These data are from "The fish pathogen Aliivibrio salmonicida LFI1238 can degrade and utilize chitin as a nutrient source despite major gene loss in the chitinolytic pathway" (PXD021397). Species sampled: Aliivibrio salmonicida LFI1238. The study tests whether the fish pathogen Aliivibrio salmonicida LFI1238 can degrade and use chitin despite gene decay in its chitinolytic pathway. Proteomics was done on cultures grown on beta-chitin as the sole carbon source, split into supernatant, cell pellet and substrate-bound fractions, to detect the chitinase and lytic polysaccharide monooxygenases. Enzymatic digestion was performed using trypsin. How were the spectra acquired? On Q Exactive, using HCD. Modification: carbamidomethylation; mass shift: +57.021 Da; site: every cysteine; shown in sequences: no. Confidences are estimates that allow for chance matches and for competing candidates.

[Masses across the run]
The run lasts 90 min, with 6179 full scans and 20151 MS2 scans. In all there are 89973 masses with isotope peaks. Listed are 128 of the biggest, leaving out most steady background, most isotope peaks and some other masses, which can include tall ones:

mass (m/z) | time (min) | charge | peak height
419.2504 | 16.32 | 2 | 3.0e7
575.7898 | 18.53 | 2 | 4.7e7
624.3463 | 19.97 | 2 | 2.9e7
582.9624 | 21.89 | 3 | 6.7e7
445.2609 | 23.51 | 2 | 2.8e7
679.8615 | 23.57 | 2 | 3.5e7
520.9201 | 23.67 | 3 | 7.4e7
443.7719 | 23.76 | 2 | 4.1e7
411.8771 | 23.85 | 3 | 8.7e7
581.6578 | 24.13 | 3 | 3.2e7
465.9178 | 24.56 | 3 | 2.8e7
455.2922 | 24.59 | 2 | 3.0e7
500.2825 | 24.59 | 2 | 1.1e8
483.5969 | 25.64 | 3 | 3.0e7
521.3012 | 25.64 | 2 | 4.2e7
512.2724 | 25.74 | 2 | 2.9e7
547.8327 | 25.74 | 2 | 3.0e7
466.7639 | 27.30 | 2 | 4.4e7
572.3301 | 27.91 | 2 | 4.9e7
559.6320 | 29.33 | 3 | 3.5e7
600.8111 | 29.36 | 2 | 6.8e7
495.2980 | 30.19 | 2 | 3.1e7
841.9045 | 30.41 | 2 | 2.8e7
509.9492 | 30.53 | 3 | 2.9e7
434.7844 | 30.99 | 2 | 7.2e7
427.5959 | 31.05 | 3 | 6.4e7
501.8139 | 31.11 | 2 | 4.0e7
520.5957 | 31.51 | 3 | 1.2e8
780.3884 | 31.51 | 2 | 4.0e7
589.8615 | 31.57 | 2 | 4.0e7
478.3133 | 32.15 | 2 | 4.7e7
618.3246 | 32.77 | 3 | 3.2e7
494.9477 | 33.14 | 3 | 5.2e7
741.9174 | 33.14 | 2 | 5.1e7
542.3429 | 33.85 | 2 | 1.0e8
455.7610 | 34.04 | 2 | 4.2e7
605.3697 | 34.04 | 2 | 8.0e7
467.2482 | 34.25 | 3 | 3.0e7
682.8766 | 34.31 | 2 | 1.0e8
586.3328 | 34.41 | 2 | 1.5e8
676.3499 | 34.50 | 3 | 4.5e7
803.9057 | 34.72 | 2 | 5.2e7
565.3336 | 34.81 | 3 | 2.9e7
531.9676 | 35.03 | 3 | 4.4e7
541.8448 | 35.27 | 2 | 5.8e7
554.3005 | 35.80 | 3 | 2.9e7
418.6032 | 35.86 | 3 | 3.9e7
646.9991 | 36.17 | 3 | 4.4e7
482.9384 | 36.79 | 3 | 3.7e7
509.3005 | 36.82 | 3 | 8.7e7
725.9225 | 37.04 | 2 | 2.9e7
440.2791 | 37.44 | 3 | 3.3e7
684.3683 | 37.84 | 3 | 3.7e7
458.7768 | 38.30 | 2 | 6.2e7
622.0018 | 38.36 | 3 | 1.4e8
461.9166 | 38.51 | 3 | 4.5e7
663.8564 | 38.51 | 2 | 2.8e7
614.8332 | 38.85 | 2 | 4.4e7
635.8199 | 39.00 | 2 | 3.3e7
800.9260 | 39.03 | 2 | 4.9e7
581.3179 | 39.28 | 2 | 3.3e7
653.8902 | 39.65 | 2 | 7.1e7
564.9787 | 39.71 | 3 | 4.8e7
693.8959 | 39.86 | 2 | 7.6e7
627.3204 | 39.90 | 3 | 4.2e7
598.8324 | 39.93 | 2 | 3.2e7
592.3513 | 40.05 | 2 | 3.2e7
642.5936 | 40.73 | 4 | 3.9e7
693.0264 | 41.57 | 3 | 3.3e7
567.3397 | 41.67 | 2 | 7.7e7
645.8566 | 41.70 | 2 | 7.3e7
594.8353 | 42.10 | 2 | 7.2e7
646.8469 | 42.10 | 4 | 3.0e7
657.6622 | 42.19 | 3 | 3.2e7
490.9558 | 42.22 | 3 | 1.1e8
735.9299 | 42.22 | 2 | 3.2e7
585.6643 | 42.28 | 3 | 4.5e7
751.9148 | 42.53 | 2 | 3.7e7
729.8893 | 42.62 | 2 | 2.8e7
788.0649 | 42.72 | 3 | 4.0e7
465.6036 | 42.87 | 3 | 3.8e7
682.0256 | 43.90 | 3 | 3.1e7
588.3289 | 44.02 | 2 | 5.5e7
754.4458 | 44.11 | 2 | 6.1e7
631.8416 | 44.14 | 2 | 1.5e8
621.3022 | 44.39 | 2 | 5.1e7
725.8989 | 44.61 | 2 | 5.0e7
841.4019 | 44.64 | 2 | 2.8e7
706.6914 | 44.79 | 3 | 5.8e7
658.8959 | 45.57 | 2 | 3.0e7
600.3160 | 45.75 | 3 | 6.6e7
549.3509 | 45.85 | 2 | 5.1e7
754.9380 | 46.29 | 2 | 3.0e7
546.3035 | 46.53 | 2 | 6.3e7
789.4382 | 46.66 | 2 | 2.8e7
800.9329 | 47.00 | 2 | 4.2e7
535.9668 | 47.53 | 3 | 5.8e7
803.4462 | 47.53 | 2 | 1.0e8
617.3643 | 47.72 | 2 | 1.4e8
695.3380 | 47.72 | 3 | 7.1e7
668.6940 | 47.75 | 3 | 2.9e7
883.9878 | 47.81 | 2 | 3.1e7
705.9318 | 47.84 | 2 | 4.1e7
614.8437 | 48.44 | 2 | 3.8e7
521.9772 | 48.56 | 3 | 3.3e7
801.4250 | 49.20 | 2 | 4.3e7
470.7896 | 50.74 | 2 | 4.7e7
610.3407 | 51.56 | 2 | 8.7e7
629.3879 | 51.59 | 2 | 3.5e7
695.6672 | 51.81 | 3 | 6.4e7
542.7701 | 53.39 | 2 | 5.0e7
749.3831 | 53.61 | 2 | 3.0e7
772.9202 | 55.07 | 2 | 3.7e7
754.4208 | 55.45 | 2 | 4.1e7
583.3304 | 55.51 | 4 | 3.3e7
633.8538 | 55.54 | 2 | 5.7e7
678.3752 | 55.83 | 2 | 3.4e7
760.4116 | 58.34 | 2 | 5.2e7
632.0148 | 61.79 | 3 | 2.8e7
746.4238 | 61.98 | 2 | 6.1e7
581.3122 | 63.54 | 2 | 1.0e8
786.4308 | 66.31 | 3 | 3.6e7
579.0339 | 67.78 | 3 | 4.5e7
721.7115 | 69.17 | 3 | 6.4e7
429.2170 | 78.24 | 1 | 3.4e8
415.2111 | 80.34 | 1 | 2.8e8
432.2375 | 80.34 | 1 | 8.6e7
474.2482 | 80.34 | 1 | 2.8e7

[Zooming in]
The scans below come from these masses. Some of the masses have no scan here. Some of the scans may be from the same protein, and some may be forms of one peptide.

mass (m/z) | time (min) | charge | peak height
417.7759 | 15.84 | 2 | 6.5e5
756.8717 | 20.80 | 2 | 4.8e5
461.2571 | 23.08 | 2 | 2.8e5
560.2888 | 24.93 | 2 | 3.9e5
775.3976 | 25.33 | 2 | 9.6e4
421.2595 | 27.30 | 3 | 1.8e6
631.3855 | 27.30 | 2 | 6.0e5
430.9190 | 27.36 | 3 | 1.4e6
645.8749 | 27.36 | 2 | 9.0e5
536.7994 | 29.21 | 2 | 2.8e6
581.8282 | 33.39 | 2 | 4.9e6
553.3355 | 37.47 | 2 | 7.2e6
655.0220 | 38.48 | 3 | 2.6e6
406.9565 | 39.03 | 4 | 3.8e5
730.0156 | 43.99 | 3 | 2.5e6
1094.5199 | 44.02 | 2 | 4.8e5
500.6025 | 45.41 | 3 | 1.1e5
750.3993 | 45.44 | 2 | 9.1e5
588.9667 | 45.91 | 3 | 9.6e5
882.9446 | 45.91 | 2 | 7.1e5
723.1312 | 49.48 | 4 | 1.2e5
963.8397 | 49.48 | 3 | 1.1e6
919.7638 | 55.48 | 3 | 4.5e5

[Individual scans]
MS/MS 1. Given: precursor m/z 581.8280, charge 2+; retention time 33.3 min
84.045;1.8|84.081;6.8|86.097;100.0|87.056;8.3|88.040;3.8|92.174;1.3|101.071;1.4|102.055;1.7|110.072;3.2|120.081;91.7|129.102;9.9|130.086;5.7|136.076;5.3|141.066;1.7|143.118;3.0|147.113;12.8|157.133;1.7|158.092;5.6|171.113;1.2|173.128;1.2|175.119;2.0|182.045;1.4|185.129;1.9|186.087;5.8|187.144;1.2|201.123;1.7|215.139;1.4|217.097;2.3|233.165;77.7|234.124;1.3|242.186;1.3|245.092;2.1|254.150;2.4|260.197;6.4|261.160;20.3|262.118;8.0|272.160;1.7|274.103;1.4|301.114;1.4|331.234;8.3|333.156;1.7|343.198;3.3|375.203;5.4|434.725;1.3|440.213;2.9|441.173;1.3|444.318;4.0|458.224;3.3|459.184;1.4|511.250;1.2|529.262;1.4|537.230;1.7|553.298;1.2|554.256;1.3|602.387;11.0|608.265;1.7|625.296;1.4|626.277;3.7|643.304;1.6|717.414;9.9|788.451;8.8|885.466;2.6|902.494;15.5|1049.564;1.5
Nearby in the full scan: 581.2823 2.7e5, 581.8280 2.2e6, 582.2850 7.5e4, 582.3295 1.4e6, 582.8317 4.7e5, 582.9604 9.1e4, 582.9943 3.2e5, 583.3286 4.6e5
Rank 1: LFNADGTLAIK
Estimated probability: 99%
Protein: Na(+)-translocating NADH-quinone reductase subunit C (nqrC, B6EIC5)
Ion assignments:
- immonium K-NH3, 84.081
- immonium L/I, 86.097
- immonium N, 87.056
- immonium D, 88.040
- immonium F, 120.081
- y1-H2O, 129.102
- y1-NH3, 130.086
- y1, 147.113
- internal LA-CO, 157.133
- internal NA-CO, 158.092
- internal LA, 185.129
- internal NA, 186.087
- internal TL-CO, 187.144
- internal TL, 215.139
- a2, 233.165
- internal FN-CO, 234.124
- y2-H2O, 242.186
- internal GTL-H2O, 254.150
- y2, 260.197
- b2, 261.160
- internal FN, 262.118
- internal GTL, 272.160
- internal DGT, 274.103
- internal NAD, 301.114
- y3, 331.234
- internal FNA, 333.156
- internal GTLA, 343.198
- b3, 375.203
- y4, 444.318
- y6, 602.387
- y7, 717.414
- y8, 788.451
- y9-NH3, 885.466
- y9, 902.494
- y10, 1049.564

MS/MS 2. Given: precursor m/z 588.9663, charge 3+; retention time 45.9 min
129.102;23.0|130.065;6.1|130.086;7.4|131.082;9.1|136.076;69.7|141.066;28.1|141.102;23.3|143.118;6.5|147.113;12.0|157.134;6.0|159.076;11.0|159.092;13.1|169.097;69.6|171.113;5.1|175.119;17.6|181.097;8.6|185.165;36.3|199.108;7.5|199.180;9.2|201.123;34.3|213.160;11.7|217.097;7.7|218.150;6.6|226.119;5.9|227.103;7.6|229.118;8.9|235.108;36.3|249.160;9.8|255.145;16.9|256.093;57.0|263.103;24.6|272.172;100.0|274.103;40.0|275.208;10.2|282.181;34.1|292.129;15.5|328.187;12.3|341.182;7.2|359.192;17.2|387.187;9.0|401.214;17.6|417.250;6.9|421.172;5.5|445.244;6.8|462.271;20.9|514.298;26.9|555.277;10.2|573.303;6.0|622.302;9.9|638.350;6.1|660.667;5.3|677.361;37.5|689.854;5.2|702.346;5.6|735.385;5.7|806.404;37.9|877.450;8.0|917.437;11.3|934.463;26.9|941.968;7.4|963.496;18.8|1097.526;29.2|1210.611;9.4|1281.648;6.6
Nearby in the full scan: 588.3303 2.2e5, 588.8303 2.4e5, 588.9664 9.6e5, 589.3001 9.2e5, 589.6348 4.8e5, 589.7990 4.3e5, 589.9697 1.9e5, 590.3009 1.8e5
Rank 1: GTDIPAIYQEYIEPR
Estimated probability: 99%
Protein: Na(+)-translocating NADH-quinone reductase subunit C (nqrC, B6EIC5)
Ion assignments:
- a2, 131.082
- immonium Y, 136.076
- b2-H2O, 141.066
- internal PA-CO, 141.102
- b2, 159.076
- internal PA, 169.097
- y1, 175.119
- internal EP-CO, 199.108
- internal DI-CO, 201.123
- internal EP, 227.103
- internal DI, 229.118
- y2-NH3, 255.145
- b3-H2O, 256.093
- y2, 272.172
- b3, 274.103
- internal IPA, 282.181
- internal YQ, 292.129
- a4, 359.192
- b4, 387.187
- y3, 401.214
- internal YQE, 421.172
- internal PAIY, 445.244
- y4, 514.298
- b6, 555.277
- internal PAIYQ, 573.303
- y5, 677.361
- y11(2+), 689.854
- internal PAIYQE, 702.346
- y6, 806.404
- y7-NH3, 917.437
- y7, 934.463
- y8, 1097.526
- y9, 1210.611
- y10, 1281.648

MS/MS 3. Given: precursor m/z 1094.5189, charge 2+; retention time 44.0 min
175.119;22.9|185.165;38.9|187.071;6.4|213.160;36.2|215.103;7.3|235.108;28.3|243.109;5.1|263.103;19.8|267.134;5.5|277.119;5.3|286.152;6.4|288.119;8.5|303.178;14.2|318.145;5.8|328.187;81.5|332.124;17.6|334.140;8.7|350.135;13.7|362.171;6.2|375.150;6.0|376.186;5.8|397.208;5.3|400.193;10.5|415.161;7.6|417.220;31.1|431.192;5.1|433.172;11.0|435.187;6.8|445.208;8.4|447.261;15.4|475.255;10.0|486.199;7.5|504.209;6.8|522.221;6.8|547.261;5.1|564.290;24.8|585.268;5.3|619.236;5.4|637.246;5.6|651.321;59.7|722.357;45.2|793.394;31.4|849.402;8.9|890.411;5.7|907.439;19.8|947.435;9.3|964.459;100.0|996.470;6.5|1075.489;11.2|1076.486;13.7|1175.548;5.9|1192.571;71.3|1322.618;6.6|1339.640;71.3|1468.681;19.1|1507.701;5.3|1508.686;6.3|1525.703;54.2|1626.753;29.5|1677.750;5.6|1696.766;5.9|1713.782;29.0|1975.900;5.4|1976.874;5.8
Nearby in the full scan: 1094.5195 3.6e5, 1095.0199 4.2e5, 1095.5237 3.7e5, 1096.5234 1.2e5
Rank 1: LVDFSTGEFVEGNAASFNQR
Estimated probability: 99%
Protein: Na(+)-translocating NADH-quinone reductase subunit C (nqrC, B6EIC5)
Ion assignments:
- y1, 175.119
- a2, 185.165
- internal GE, 187.071
- b2, 213.160
- internal VD, 215.103
- internal FS, 235.108
- internal NQ, 243.109
- internal DF, 263.103
- internal EF, 277.119
- y2-NH3, 286.152
- internal TGE, 288.119
- y2, 303.178
- b3, 328.187
- internal DFS-H2O, 332.124
- internal GEF, 334.140
- internal DFS, 350.135
- internal VDF, 362.171
- internal STGE, 375.150
- internal EFV, 376.186
- y3-NH3, 400.193
- y3, 417.220
- internal TGEF, 435.187
- a4, 447.261
- b4, 475.255
- y4, 564.290
- y5, 651.321
- y6, 722.357
- y7, 793.394
- b8, 849.402
- y8-NH3, 890.411
- y8, 907.439
- y9-NH3, 947.435
- y9, 964.459
- b9, 996.470
- y10-H2O, 1075.489
- y10-H2O iso1, 1076.486
- y11-NH3, 1175.548
- y11, 1192.571
- y12-NH3, 1322.618
- y12, 1339.640
- y13, 1468.681
- y14-H2O, 1507.701
- y14-NH3, 1508.686
- y14, 1525.703
- y15, 1626.753
- y16-NH3, 1696.766
- y16, 1713.782

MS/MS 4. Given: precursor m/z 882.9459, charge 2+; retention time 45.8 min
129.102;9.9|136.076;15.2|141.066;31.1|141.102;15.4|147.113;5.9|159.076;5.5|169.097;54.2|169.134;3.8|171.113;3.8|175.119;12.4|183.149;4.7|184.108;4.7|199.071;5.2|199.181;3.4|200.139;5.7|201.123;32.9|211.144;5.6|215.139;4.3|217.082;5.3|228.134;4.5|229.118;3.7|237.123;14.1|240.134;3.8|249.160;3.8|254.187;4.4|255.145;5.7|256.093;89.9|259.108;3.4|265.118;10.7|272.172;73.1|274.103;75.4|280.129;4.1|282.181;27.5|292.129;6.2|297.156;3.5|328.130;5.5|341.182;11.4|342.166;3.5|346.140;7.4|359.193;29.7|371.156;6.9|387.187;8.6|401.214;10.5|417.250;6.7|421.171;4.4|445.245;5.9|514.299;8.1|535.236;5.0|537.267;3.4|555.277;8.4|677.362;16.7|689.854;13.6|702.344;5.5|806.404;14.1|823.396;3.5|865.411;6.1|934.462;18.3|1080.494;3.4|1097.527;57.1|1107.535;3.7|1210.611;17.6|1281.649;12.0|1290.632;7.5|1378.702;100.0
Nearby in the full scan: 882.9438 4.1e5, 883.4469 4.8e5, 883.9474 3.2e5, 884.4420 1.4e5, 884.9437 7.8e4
Same neutral mass as scan 2, at another charge and at about the same time. Shared peaks include scan 2's y4, y5, y6, y7, y8, y9, y10 and y11(2+).
Rank 1: GTDIPAIYQEYIEPR
Estimated probability: 99%
Protein: Na(+)-translocating NADH-quinone reductase subunit C (nqrC, B6EIC5)
Ion assignments:
- immonium Y, 136.076
- b2-H2O, 141.066
- internal PA-CO, 141.102
- b2, 159.076
- internal PA, 169.097
- y1, 175.119
- internal IP-CO, 183.149
- internal TD-H2O, 199.071
- internal DI-CO, 201.123
- internal IP, 211.144
- internal TD, 217.082
- internal DI, 229.118
- y2-NH3, 255.145
- b3-H2O, 256.093
- y2, 272.172
- b3, 274.103
- internal IPA, 282.181
- internal YQ, 292.129
- a4, 359.193
- b4, 387.187
- y3, 401.214
- internal YQE, 421.171
- internal PAIY, 445.245
- y4, 514.299
- b6-H2O, 537.267
- b6, 555.277
- y5, 677.362
- y11(2+), 689.854
- internal PAIYQE, 702.344
- y6, 806.404
- y7, 934.462
- y8-NH3, 1080.494
- y8, 1097.527
- y9, 1210.611
- y10, 1281.649
- y11, 1378.702

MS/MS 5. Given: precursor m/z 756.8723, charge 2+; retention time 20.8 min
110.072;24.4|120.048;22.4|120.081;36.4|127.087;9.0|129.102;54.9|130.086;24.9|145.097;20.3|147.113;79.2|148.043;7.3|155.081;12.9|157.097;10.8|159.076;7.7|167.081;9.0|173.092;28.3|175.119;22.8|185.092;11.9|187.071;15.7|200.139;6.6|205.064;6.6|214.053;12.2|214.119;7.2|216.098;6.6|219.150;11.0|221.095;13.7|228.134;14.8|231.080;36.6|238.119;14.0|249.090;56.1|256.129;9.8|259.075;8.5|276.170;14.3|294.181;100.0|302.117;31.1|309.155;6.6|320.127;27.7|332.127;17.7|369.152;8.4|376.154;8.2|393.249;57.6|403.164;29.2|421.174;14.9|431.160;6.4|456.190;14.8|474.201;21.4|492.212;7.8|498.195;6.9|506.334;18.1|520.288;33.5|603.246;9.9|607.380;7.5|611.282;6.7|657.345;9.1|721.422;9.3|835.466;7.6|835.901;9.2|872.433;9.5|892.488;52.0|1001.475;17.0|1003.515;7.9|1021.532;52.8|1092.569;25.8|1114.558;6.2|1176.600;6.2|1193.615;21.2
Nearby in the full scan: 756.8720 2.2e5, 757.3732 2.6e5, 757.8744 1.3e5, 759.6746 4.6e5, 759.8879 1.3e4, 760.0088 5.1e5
Rank 1: ATM[Oxidation]TAEGNNTIVFK
Estimated probability: 99%
Protein: Large ribosomal subunit protein uL23 (rplW, B6EPS7)
Ion assignments:
- immonium F, 120.081
- y1-H2O, 129.102
- y1-NH3, 130.086
- a2, 145.097
- y1, 147.113
- b2-H2O, 155.081
- internal EG-CO, 159.076
- b2, 173.092
- internal EG, 187.071
- internal NT, 216.098
- internal TM[Oxidation]-CO, 221.095
- internal TM[Oxidation]-H2O, 231.080
- internal TM[Oxidation], 249.090
- b3-CH4SO, 256.129
- y2-H2O, 276.170
- y2, 294.181
- b3-H2O, 302.117
- b3, 320.127
- y3, 393.249
- b4-H2O, 403.164
- b4, 421.174
- b5-H2O, 474.201
- b5, 492.212
- y4, 506.334
- b6-H2O, 603.246
- y5, 607.380
- y6, 721.422
- y7, 835.466
- y8, 892.488
- y9-H2O, 1003.515
- y9, 1021.532
- y10, 1092.569
- y11, 1193.615

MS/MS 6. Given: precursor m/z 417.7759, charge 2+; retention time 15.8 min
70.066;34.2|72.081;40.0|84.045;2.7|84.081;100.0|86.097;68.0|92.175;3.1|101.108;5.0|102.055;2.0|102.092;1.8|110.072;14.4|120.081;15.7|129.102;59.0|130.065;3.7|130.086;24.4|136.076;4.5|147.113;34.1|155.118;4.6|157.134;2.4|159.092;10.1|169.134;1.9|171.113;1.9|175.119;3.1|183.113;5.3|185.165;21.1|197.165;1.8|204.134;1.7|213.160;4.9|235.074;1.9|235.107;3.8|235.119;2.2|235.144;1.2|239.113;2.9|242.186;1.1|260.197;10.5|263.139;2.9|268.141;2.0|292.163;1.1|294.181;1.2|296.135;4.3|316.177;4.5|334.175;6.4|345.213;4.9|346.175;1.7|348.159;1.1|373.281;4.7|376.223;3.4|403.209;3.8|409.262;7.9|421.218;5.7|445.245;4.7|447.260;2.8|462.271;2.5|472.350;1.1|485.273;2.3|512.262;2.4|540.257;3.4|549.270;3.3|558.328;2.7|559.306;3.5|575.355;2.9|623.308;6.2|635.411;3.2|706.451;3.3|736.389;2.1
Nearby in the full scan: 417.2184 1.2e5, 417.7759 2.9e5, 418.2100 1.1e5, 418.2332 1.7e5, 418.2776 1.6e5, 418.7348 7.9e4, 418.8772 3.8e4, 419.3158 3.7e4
Rank 1: KAYVILK
Estimated probability: 99%
Protein: Large ribosomal subunit protein uL23 (rplW, B6EPS7)
Ion assignments:
- immonium V, 72.081
- immonium K-NH3, 84.081
- immonium L/I, 86.097
- a1, 101.108
- y1-H2O, 129.102
- y1-NH3, 130.086
- immonium Y, 136.076
- y1, 147.113
- b2-NH3, 183.113
- y2-H2O, 242.186
- y2, 260.197
- internal AYV, 334.175
- y6-NH3(2+), 345.213
- b3-NH3, 346.175
- y3, 373.281
- internal YVI, 376.223
- precursor-NH3(2+), 409.262
- b4-NH3, 445.245
- internal AYVI, 447.260
- b4, 462.271
- y4, 472.350
- b5-NH3, 558.328
- b5, 575.355
- y5, 635.411
- y6, 706.451

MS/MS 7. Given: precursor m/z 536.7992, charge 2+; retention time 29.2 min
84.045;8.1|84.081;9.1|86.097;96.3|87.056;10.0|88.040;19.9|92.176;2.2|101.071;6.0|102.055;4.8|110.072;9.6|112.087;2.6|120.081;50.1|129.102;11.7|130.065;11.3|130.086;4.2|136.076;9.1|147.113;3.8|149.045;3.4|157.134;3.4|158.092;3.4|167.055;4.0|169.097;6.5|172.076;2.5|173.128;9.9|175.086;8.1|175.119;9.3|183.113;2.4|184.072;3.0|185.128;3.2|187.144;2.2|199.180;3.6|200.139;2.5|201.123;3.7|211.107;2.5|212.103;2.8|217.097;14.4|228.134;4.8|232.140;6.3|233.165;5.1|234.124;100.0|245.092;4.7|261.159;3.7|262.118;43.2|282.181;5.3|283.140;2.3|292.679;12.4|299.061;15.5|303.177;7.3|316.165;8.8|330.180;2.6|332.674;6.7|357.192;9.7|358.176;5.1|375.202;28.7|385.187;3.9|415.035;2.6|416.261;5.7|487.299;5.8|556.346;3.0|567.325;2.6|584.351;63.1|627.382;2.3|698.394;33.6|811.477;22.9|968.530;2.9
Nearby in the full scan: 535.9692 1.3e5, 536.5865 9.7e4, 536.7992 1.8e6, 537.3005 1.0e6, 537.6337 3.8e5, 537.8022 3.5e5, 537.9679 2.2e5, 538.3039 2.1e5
Rank 1: NFLNPALAGR
Estimated probability: 99%
Protein: Na(+)-translocating NADH-quinone reductase subunit B (nqrB, B6EIC4)
Ion assignments:
- immonium L/I, 86.097
- a1, 87.056
- immonium R-NH3, 112.087
- immonium F, 120.081
- internal AL-CO, 157.134
- y1-NH3, 158.092
- internal PA, 169.097
- y1, 175.119
- internal AL, 185.128
- internal LN-CO, 200.139
- internal NP, 212.103
- internal LN, 228.134
- y2, 232.140
- internal FL-CO, 233.165
- a2, 234.124
- b2-NH3, 245.092
- internal FL, 261.159
- b2, 262.118
- internal PAL, 282.181
- internal NPA, 283.140
- y6(2+), 292.679
- y3, 303.177
- b3-H2O, 357.192
- b3-NH3, 358.176
- b3, 375.202
- y4, 416.261
- y5, 487.299
- y6-NH3, 567.325
- y6, 584.351
- y7, 698.394
- y8, 811.477

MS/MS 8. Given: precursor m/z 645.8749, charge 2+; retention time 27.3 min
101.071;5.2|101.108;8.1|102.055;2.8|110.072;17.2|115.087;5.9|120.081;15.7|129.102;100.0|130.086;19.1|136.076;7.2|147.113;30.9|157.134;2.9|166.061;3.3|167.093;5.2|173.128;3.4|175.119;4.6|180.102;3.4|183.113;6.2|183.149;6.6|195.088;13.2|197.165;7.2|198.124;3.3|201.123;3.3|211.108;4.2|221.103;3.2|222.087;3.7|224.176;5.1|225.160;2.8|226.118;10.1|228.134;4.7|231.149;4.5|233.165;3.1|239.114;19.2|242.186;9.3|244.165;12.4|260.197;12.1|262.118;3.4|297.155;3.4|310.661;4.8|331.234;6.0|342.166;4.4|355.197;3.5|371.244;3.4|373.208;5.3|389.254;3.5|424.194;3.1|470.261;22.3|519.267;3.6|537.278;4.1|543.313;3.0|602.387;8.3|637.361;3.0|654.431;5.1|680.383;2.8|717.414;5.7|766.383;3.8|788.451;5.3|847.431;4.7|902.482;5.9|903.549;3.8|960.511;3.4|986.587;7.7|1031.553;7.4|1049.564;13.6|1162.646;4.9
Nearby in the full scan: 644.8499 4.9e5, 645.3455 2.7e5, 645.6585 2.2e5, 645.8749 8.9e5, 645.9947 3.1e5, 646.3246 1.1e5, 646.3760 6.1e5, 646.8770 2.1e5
Against scan 1, this peptide measures about 128.09 Da heavier. Recurring here: scan 1's y1, y2, y3, y6, y7, y8 and y10. Shifted by that mass: scan 1's b2 to 389.254 (b3 here).
Rank 1: KLFNADGTLAIK
Estimated probability: 99%
Protein: Na(+)-translocating NADH-quinone reductase subunit C (nqrC, B6EIC5)
Ion assignments:
- a1, 101.108
- immonium F, 120.081
- y1-H2O, 129.102
- y1-NH3, 130.086
- y1, 147.113
- b2-H2O, 224.176
- b2-NH3, 225.160
- b2, 242.186
- y2, 260.197
- y3, 331.234
- b3-H2O, 371.244
- b3, 389.254
- y6, 602.387
- precursor-NH3(2+), 637.361
- y7, 717.414
- y8, 788.451
- b8, 847.431
- b9, 960.511
- b10, 1031.553
- y10, 1049.564
- y11, 1162.646

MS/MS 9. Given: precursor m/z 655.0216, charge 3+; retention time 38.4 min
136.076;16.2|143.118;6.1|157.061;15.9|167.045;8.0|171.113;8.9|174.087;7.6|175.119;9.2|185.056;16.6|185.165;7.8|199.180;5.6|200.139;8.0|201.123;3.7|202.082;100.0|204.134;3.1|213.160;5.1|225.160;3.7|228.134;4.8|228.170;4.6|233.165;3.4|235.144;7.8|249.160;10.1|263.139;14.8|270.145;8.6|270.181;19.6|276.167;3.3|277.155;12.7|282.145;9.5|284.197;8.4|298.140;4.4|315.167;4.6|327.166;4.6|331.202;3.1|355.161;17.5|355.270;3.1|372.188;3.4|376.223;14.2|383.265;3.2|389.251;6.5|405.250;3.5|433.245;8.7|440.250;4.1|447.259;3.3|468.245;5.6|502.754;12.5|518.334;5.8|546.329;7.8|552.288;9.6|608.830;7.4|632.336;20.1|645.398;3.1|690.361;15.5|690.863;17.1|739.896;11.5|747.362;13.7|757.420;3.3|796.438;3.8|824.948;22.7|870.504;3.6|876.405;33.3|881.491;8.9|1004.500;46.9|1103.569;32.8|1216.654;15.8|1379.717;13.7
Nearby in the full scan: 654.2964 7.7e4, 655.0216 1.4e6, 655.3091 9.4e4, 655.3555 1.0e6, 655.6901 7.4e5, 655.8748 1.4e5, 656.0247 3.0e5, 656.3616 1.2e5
Rank 1: SNIGLVYLVKEDNELTR
Estimated probability: 99%
Protein: Na(+)-translocating NADH-quinone reductase subunit C (nqrC, B6EIC5)
Ion assignments:
- immonium Y, 136.076
- internal IG-CO, 143.118
- internal IG, 171.113
- a2, 174.087
- y1, 175.119
- b2-NH3, 185.056
- internal LV-CO, 185.165
- internal NI-CO, 200.139
- b2, 202.082
- internal LV, 213.160
- internal NI, 228.134
- internal VK, 228.170
- internal VY-CO, 235.144
- internal YL-CO, 249.160
- internal VY, 263.139
- internal GLV, 270.181
- y2, 276.167
- internal YL, 277.155
- internal IGL, 284.197
- b3-NH3, 298.140
- b3, 315.167
- b4-NH3, 355.161
- b4, 372.188
- internal LVY, 376.223
- internal IGLV, 383.265
- y3, 389.251
- internal GLVY, 433.245
- b5-NH3, 468.245
- y8(2+), 502.754
- y9(2+), 552.288
- y10(2+), 608.830
- y5, 632.336
- y11(2+), 690.361
- y11(2+) iso1, 690.863
- y12(2+), 739.896
- y6, 747.362
- y13(2+), 796.438
- y14(2+), 824.948
- y7, 876.405
- y15(2+), 881.491
- y8, 1004.500
- y9, 1103.569
- y10, 1216.654
- y11, 1379.717

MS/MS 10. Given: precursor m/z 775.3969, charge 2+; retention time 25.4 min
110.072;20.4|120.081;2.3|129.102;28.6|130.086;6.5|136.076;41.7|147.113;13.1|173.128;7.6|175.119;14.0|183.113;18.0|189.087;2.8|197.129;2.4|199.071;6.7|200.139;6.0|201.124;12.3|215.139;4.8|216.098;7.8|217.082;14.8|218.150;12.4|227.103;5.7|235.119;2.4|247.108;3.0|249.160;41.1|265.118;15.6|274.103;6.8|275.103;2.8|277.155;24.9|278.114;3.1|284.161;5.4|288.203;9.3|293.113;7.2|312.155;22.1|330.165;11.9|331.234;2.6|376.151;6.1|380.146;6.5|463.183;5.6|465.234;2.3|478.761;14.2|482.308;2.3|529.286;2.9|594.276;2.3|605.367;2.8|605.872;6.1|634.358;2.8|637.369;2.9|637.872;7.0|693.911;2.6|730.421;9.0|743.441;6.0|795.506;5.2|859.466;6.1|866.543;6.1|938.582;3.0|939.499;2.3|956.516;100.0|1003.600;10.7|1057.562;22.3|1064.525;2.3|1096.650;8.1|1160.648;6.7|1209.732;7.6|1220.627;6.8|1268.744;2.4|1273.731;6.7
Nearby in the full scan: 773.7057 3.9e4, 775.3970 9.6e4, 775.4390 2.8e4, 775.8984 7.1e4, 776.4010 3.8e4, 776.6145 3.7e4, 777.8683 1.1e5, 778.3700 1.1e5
Rank 1: LSEYTPETNQVLR
Estimated probability: 99%
Protein: Aldehyde dehydrogenase (calB, B6EJ49)
Ion assignments:
- immonium Y, 136.076
- a2, 173.128
- y1, 175.119
- b2-H2O, 183.113
- internal SE-CO, 189.087
- internal SE-H2O, 199.071
- b2, 201.124
- internal TN, 216.098
- internal SE, 217.082
- internal PE, 227.103
- internal YT-H2O, 247.108
- internal YT, 265.118
- internal EY-H2O, 275.103
- y2, 288.203
- internal EY, 293.113
- b3-H2O, 312.155
- b3, 330.165
- internal SEY, 380.146
- y8(2+), 478.761
- y9(2+), 529.286
- b5, 594.276
- y6, 730.421
- y7, 859.466
- y8, 956.516
- y9, 1057.562
- y10, 1220.627

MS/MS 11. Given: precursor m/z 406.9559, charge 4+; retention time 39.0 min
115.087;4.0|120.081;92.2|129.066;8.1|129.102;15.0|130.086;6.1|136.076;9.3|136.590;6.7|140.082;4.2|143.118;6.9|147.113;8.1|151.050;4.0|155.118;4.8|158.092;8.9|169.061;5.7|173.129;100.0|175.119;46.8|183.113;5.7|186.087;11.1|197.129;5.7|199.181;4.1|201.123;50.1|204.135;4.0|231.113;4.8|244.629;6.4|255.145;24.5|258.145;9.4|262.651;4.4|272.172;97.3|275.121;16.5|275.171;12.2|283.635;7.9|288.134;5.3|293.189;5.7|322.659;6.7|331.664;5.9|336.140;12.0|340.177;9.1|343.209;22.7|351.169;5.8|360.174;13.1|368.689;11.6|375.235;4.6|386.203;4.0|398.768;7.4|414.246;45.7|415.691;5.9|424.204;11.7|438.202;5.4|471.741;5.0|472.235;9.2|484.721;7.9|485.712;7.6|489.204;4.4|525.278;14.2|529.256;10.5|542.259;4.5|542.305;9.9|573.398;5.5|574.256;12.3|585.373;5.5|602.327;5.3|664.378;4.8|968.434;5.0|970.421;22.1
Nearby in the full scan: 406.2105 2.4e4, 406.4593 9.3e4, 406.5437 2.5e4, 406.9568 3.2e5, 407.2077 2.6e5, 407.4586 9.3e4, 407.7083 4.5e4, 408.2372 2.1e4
Rank 1: no reliable match

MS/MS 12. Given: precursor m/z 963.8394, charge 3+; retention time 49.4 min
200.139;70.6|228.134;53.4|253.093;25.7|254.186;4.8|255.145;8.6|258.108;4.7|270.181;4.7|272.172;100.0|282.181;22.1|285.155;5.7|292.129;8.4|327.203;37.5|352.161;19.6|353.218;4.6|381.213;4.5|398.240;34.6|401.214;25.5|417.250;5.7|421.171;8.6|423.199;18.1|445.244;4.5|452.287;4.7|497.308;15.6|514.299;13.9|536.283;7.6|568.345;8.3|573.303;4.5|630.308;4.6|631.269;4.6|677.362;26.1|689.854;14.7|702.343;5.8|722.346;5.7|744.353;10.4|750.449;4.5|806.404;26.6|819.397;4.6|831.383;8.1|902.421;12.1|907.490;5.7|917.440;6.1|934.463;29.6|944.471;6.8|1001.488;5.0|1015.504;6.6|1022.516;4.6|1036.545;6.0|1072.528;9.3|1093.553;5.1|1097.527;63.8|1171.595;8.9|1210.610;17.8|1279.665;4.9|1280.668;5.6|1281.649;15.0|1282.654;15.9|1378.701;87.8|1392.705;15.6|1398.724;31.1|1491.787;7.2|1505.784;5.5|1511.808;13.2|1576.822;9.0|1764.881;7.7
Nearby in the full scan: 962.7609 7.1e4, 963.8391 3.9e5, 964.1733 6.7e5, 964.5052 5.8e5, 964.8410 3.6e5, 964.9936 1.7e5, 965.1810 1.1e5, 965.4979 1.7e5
Compared with scan 4, this peptide measures about 1124.62 Da heavier. Shared peaks include that scan's y5, y6, y7, y8, y9, y10, y11 and y11(2+). Moved by the same mass: that scan's b3 to 1398.724 (b14 here), b4 to 1511.808 (b15 here).
Rank 1: NIVAVASLNDKGTDIPAIYQEYIEPR
Estimated probability: 99%
Protein: Na(+)-translocating NADH-quinone reductase subunit C (nqrC, B6EIC5)
Ion assignments:
- a2, 200.139
- b2, 228.134
- y2-NH3, 255.145
- internal QE, 258.108
- internal VAV, 270.181
- y2, 272.172
- internal IPA, 282.181
- internal YQ, 292.129
- b3, 327.203
- b4-NH3, 381.213
- b4, 398.240
- y3, 401.214
- internal YQE, 421.171
- internal PAIY, 445.244
- b5, 497.308
- y4, 514.299
- b6, 568.345
- internal PAIYQ, 573.303
- y5, 677.362
- y11(2+), 689.854
- internal PAIYQE, 702.343
- b8-H2O, 750.449
- y6, 806.404
- y7-NH3, 917.440
- y7, 934.463
- y8, 1097.527
- y9, 1210.610
- y10, 1281.649
- y10 iso1, 1282.654
- y11, 1378.701
- b14, 1398.724
- y12, 1491.787
- b15, 1511.808
- y15, 1764.881
Probable second peptide in the scan: DHVALGELADGLDFASAVK (2+), giving b2 253.093, b3 352.161, b4 423.199, b5 536.283, b7 722.346, y9 907.490, y10 1022.516, y11 1093.553, y14 1392.705, y15 1505.784, y16 1576.822

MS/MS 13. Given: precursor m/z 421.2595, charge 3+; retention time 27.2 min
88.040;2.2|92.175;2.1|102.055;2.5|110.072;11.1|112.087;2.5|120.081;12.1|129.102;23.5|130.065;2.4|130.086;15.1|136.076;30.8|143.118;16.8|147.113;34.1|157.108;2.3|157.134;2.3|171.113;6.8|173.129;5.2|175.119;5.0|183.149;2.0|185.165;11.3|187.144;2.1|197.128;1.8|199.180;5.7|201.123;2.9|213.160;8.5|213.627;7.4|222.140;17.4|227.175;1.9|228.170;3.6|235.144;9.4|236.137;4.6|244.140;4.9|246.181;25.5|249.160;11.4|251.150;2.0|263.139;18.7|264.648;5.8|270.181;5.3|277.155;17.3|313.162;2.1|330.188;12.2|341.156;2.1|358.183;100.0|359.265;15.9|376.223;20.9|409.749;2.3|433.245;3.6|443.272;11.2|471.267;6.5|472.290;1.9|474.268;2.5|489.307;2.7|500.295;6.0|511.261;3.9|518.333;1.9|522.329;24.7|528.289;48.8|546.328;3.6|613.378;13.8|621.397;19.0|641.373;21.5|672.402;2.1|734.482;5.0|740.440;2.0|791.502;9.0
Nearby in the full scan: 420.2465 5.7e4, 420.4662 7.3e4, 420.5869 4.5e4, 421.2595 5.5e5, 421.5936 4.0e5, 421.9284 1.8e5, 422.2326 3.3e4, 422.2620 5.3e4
Rank 1: RSNIGLVYLVK
Estimated probability: 99%
Protein: Na(+)-translocating NADH-quinone reductase subunit C (nqrC, B6EIC5)
Ion assignments:
- immonium R-NH3, 112.087
- y1-H2O, 129.102
- y1-NH3, 130.086
- immonium Y, 136.076
- internal IG-CO, 143.118
- y1, 147.113
- internal IG, 171.113
- internal LV-CO, 185.165
- internal LV, 213.160
- y2-H2O, 228.170
- internal VY-CO, 235.144
- b4(2+), 236.137
- b2, 244.140
- y2, 246.181
- internal YL-CO, 249.160
- internal VY, 263.139
- b5(2+), 264.648
- internal GLV, 270.181
- internal YL, 277.155
- a3, 330.188
- b3-NH3, 341.156
- b3, 358.183
- y3, 359.265
- internal LVY, 376.223
- internal GLVY, 433.245
- a4, 443.272
- b4, 471.267
- internal LVYL, 489.307
- a5, 500.295
- b5-NH3, 511.261
- y4, 522.329
- b5, 528.289
- a6, 613.378
- y5, 621.397
- b6, 641.373
- y6, 734.482
- b7, 740.440
- y7, 791.502

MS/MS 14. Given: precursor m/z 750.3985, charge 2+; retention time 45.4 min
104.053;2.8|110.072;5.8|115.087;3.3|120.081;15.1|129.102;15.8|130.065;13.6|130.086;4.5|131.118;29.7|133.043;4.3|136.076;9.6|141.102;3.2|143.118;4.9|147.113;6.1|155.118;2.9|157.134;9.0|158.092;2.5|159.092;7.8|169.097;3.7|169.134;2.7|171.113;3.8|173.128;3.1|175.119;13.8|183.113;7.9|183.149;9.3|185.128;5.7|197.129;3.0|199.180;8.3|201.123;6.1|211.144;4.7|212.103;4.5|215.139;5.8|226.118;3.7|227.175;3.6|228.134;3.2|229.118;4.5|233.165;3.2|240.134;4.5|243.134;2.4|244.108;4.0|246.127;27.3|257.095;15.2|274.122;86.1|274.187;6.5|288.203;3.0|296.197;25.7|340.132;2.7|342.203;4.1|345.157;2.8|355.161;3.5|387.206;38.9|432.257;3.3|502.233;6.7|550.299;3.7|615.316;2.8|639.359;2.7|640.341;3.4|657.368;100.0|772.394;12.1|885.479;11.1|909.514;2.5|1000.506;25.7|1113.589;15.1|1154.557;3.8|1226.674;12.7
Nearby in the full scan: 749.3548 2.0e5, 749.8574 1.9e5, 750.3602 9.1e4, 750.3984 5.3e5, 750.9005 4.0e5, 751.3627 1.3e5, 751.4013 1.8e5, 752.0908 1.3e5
Rank 1: ICLIDLDPQGSLR
Estimated probability: 99%
Protein: Plasmid partition protein (parA, B6EPZ3)
Ion assignments:
- immonium C(cam), 133.043
- y1-NH3, 158.092
- internal SL-CO, 173.128
- y1, 175.119
- internal SL-H2O, 183.113
- internal LI-CO, 199.180
- internal SL, 201.123
- internal PQ, 226.118
- internal LI, 227.175
- internal ID, 229.118
- a2, 246.127
- b2, 274.122
- y2, 288.203
- internal LID, 342.203
- b3, 387.206
- y4, 432.257
- internal CLID, 502.233
- b5, 615.316
- y6-H2O, 639.359
- y6-NH3, 640.341
- y6, 657.368
- y7, 772.394
- y8, 885.479
- y9, 1000.506
- y10, 1113.589
- y11, 1226.674

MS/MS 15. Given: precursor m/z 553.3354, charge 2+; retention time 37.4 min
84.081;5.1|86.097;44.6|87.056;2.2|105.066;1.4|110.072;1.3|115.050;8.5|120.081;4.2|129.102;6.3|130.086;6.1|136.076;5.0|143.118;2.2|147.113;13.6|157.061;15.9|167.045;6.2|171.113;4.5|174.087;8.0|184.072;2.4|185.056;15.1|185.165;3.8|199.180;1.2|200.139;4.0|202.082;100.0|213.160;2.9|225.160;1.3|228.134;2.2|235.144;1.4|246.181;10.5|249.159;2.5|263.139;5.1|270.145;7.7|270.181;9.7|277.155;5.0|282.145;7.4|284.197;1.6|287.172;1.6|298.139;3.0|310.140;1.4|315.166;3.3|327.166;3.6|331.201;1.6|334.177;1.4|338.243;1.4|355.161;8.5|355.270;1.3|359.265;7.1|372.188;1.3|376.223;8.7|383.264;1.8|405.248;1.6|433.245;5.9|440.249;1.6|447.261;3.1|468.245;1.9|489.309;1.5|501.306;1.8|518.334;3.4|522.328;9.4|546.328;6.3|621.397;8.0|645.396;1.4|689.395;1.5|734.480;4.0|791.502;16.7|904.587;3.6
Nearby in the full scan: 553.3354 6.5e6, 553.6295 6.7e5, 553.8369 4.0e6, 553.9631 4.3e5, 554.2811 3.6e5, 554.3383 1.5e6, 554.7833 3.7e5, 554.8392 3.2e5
Against scan 13, the neutral mass is about 156.10 Da lighter. The peaks in common include scan 13's y1, y2, y3, y4, y5, y6 and y7. Shifted by that mass: scan 13's b3 to 202.082 (b2 here), b4 to 315.166 (b3 here), b5 to 372.188 (b4 here).
Rank 1: SNIGLVYLVK
Estimated probability: 99%
Protein: Na(+)-translocating NADH-quinone reductase subunit C (nqrC, B6EIC5)
Ion assignments:
- immonium K-NH3, 84.081
- immonium L/I, 86.097
- immonium N, 87.056
- y1-H2O, 129.102
- y1-NH3, 130.086
- immonium Y, 136.076
- internal IG-CO, 143.118
- y1, 147.113
- internal IG, 171.113
- a2, 174.087
- b2-H2O, 184.072
- b2-NH3, 185.056
- internal LV-CO, 185.165
- internal NI-CO, 200.139
- b2, 202.082
- internal LV, 213.160
- internal NI, 228.134
- internal VY-CO, 235.144
- y2, 246.181
- internal YL-CO, 249.159
- internal VY, 263.139
- internal GLV, 270.181
- internal YL, 277.155
- internal IGL, 284.197
- a3, 287.172
- b3-NH3, 298.139
- b3, 315.166
- b4-NH3, 355.161
- y3, 359.265
- b4, 372.188
- internal LVY, 376.223
- internal IGLV, 383.264
- internal GLVY, 433.245
- b5-NH3, 468.245
- internal LVYL, 489.309
- y9-NH3(2+), 501.306
- y4, 522.328
- y5, 621.397
- y6, 734.480
- y7, 791.502
- y8, 904.587

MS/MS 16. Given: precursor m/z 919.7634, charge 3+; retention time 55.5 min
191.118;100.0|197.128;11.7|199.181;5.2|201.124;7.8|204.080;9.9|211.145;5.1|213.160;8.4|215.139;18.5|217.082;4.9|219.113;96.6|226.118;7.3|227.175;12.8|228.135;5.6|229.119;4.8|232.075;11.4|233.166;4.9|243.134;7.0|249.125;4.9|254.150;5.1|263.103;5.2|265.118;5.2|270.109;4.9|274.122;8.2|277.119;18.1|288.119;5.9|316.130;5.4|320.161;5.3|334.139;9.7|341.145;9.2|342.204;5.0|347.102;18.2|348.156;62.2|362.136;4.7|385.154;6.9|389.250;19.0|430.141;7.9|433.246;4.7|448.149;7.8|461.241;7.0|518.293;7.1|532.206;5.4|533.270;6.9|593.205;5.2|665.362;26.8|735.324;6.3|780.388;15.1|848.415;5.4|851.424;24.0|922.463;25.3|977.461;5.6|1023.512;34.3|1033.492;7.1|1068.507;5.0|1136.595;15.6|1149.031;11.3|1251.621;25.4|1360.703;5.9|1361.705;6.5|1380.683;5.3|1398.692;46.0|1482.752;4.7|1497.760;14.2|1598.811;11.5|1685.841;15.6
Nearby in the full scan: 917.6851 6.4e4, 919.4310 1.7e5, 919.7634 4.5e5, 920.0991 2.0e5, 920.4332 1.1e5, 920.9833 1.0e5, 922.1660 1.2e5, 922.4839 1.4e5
Rank 1: AFEICADTYSTVFDLTAADFEGGKK via the M+1 peak
Estimated probability: 99%
Protein: Plasmid partition protein (parA, B6EPZ3)
Ion assignments:
- a2, 191.118
- internal LT-H2O, 197.128
- internal TV, 201.124
- internal CA-CO, 204.080
- internal LT, 215.139
- internal DT, 217.082
- b2, 219.113
- internal DL, 229.119
- internal CA, 232.075
- internal EI, 243.134
- internal FE-CO, 249.125
- internal FD, 263.103
- internal TY, 265.118
- internal ADT-H2O, 270.109
- internal IC, 274.122
- internal FE, 277.119
- internal ADT, 288.119
- a3, 320.161
- internal ADF, 334.139
- internal CAD, 347.102
- b3, 348.156
- y4, 389.250
- a4, 433.246
- internal CADT, 448.149
- b4, 461.241
- y5, 518.293
- y6, 665.362
- y7, 780.388
- y8, 851.424
- y9, 922.463
- y10, 1023.512
- y20(2+), 1068.507
- y11, 1136.595
- y12, 1251.621
- y13-H2O, 1380.683
- y13, 1398.692
- y14, 1497.760
- y15, 1598.811
- y16, 1685.841

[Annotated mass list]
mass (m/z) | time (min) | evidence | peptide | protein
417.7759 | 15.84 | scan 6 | KAYVILK | rplW
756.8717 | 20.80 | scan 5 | ATM[Oxidation]TAEGNNTIVFK | rplW
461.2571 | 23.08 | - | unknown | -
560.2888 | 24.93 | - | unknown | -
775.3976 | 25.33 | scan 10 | LSEYTPETNQVLR | calB
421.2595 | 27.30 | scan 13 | RSNIGLVYLVK | nqrC
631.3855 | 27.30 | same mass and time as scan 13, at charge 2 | RSNIGLVYLVK | nqrC
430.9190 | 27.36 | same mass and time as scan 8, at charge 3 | KLFNADGTLAIK | nqrC
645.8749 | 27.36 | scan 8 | KLFNADGTLAIK | nqrC
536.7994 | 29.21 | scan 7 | NFLNPALAGR | nqrB
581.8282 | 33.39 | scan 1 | LFNADGTLAIK | nqrC
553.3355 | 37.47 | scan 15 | SNIGLVYLVK | nqrC
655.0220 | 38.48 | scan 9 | SNIGLVYLVKEDNELTR | nqrC
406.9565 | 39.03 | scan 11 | unknown | -
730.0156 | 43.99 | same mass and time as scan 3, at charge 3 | LVDFSTGEFVEGNAASFNQR | nqrC
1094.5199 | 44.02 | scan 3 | LVDFSTGEFVEGNAASFNQR | nqrC
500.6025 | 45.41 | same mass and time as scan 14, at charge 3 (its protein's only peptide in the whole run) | ICLIDLDPQGSLR | parA (rests on one peptide)
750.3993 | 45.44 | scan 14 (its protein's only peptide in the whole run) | ICLIDLDPQGSLR | parA (rests on one peptide)
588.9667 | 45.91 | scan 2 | GTDIPAIYQEYIEPR | nqrC
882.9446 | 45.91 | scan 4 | GTDIPAIYQEYIEPR | nqrC
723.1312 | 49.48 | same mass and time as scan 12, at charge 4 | NIVAVASLNDKGTDIPAIYQEYIEPR | nqrC
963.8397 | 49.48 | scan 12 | NIVAVASLNDKGTDIPAIYQEYIEPR | nqrC
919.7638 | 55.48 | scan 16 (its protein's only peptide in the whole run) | AFEICADTYSTVFDLTAADFEGGKK via the M+1 peak | parA (rests on one peptide)

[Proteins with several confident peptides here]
- Scans 1, 2, 3, 4, 8, 9, 12, 13 and 15: 8 peptides of Na(+)-translocating NADH-quinone reductase subunit C (nqrC, B6EIC5). These scans cover residues 48-93, 117-134 and 192-203 of its 256 residues.
- Scans 5 and 6: 2 peptides of Large ribosomal subunit protein uL23 (rplW, B6EPS7). These scans cover residues 20-33 and 82-88 of its 100 residues.
- Scans 14 and 16: 2 peptides of Plasmid partition protein (parA, B6EPZ3). These scans cover residues 143-155 and 351-375 of its 407 residues.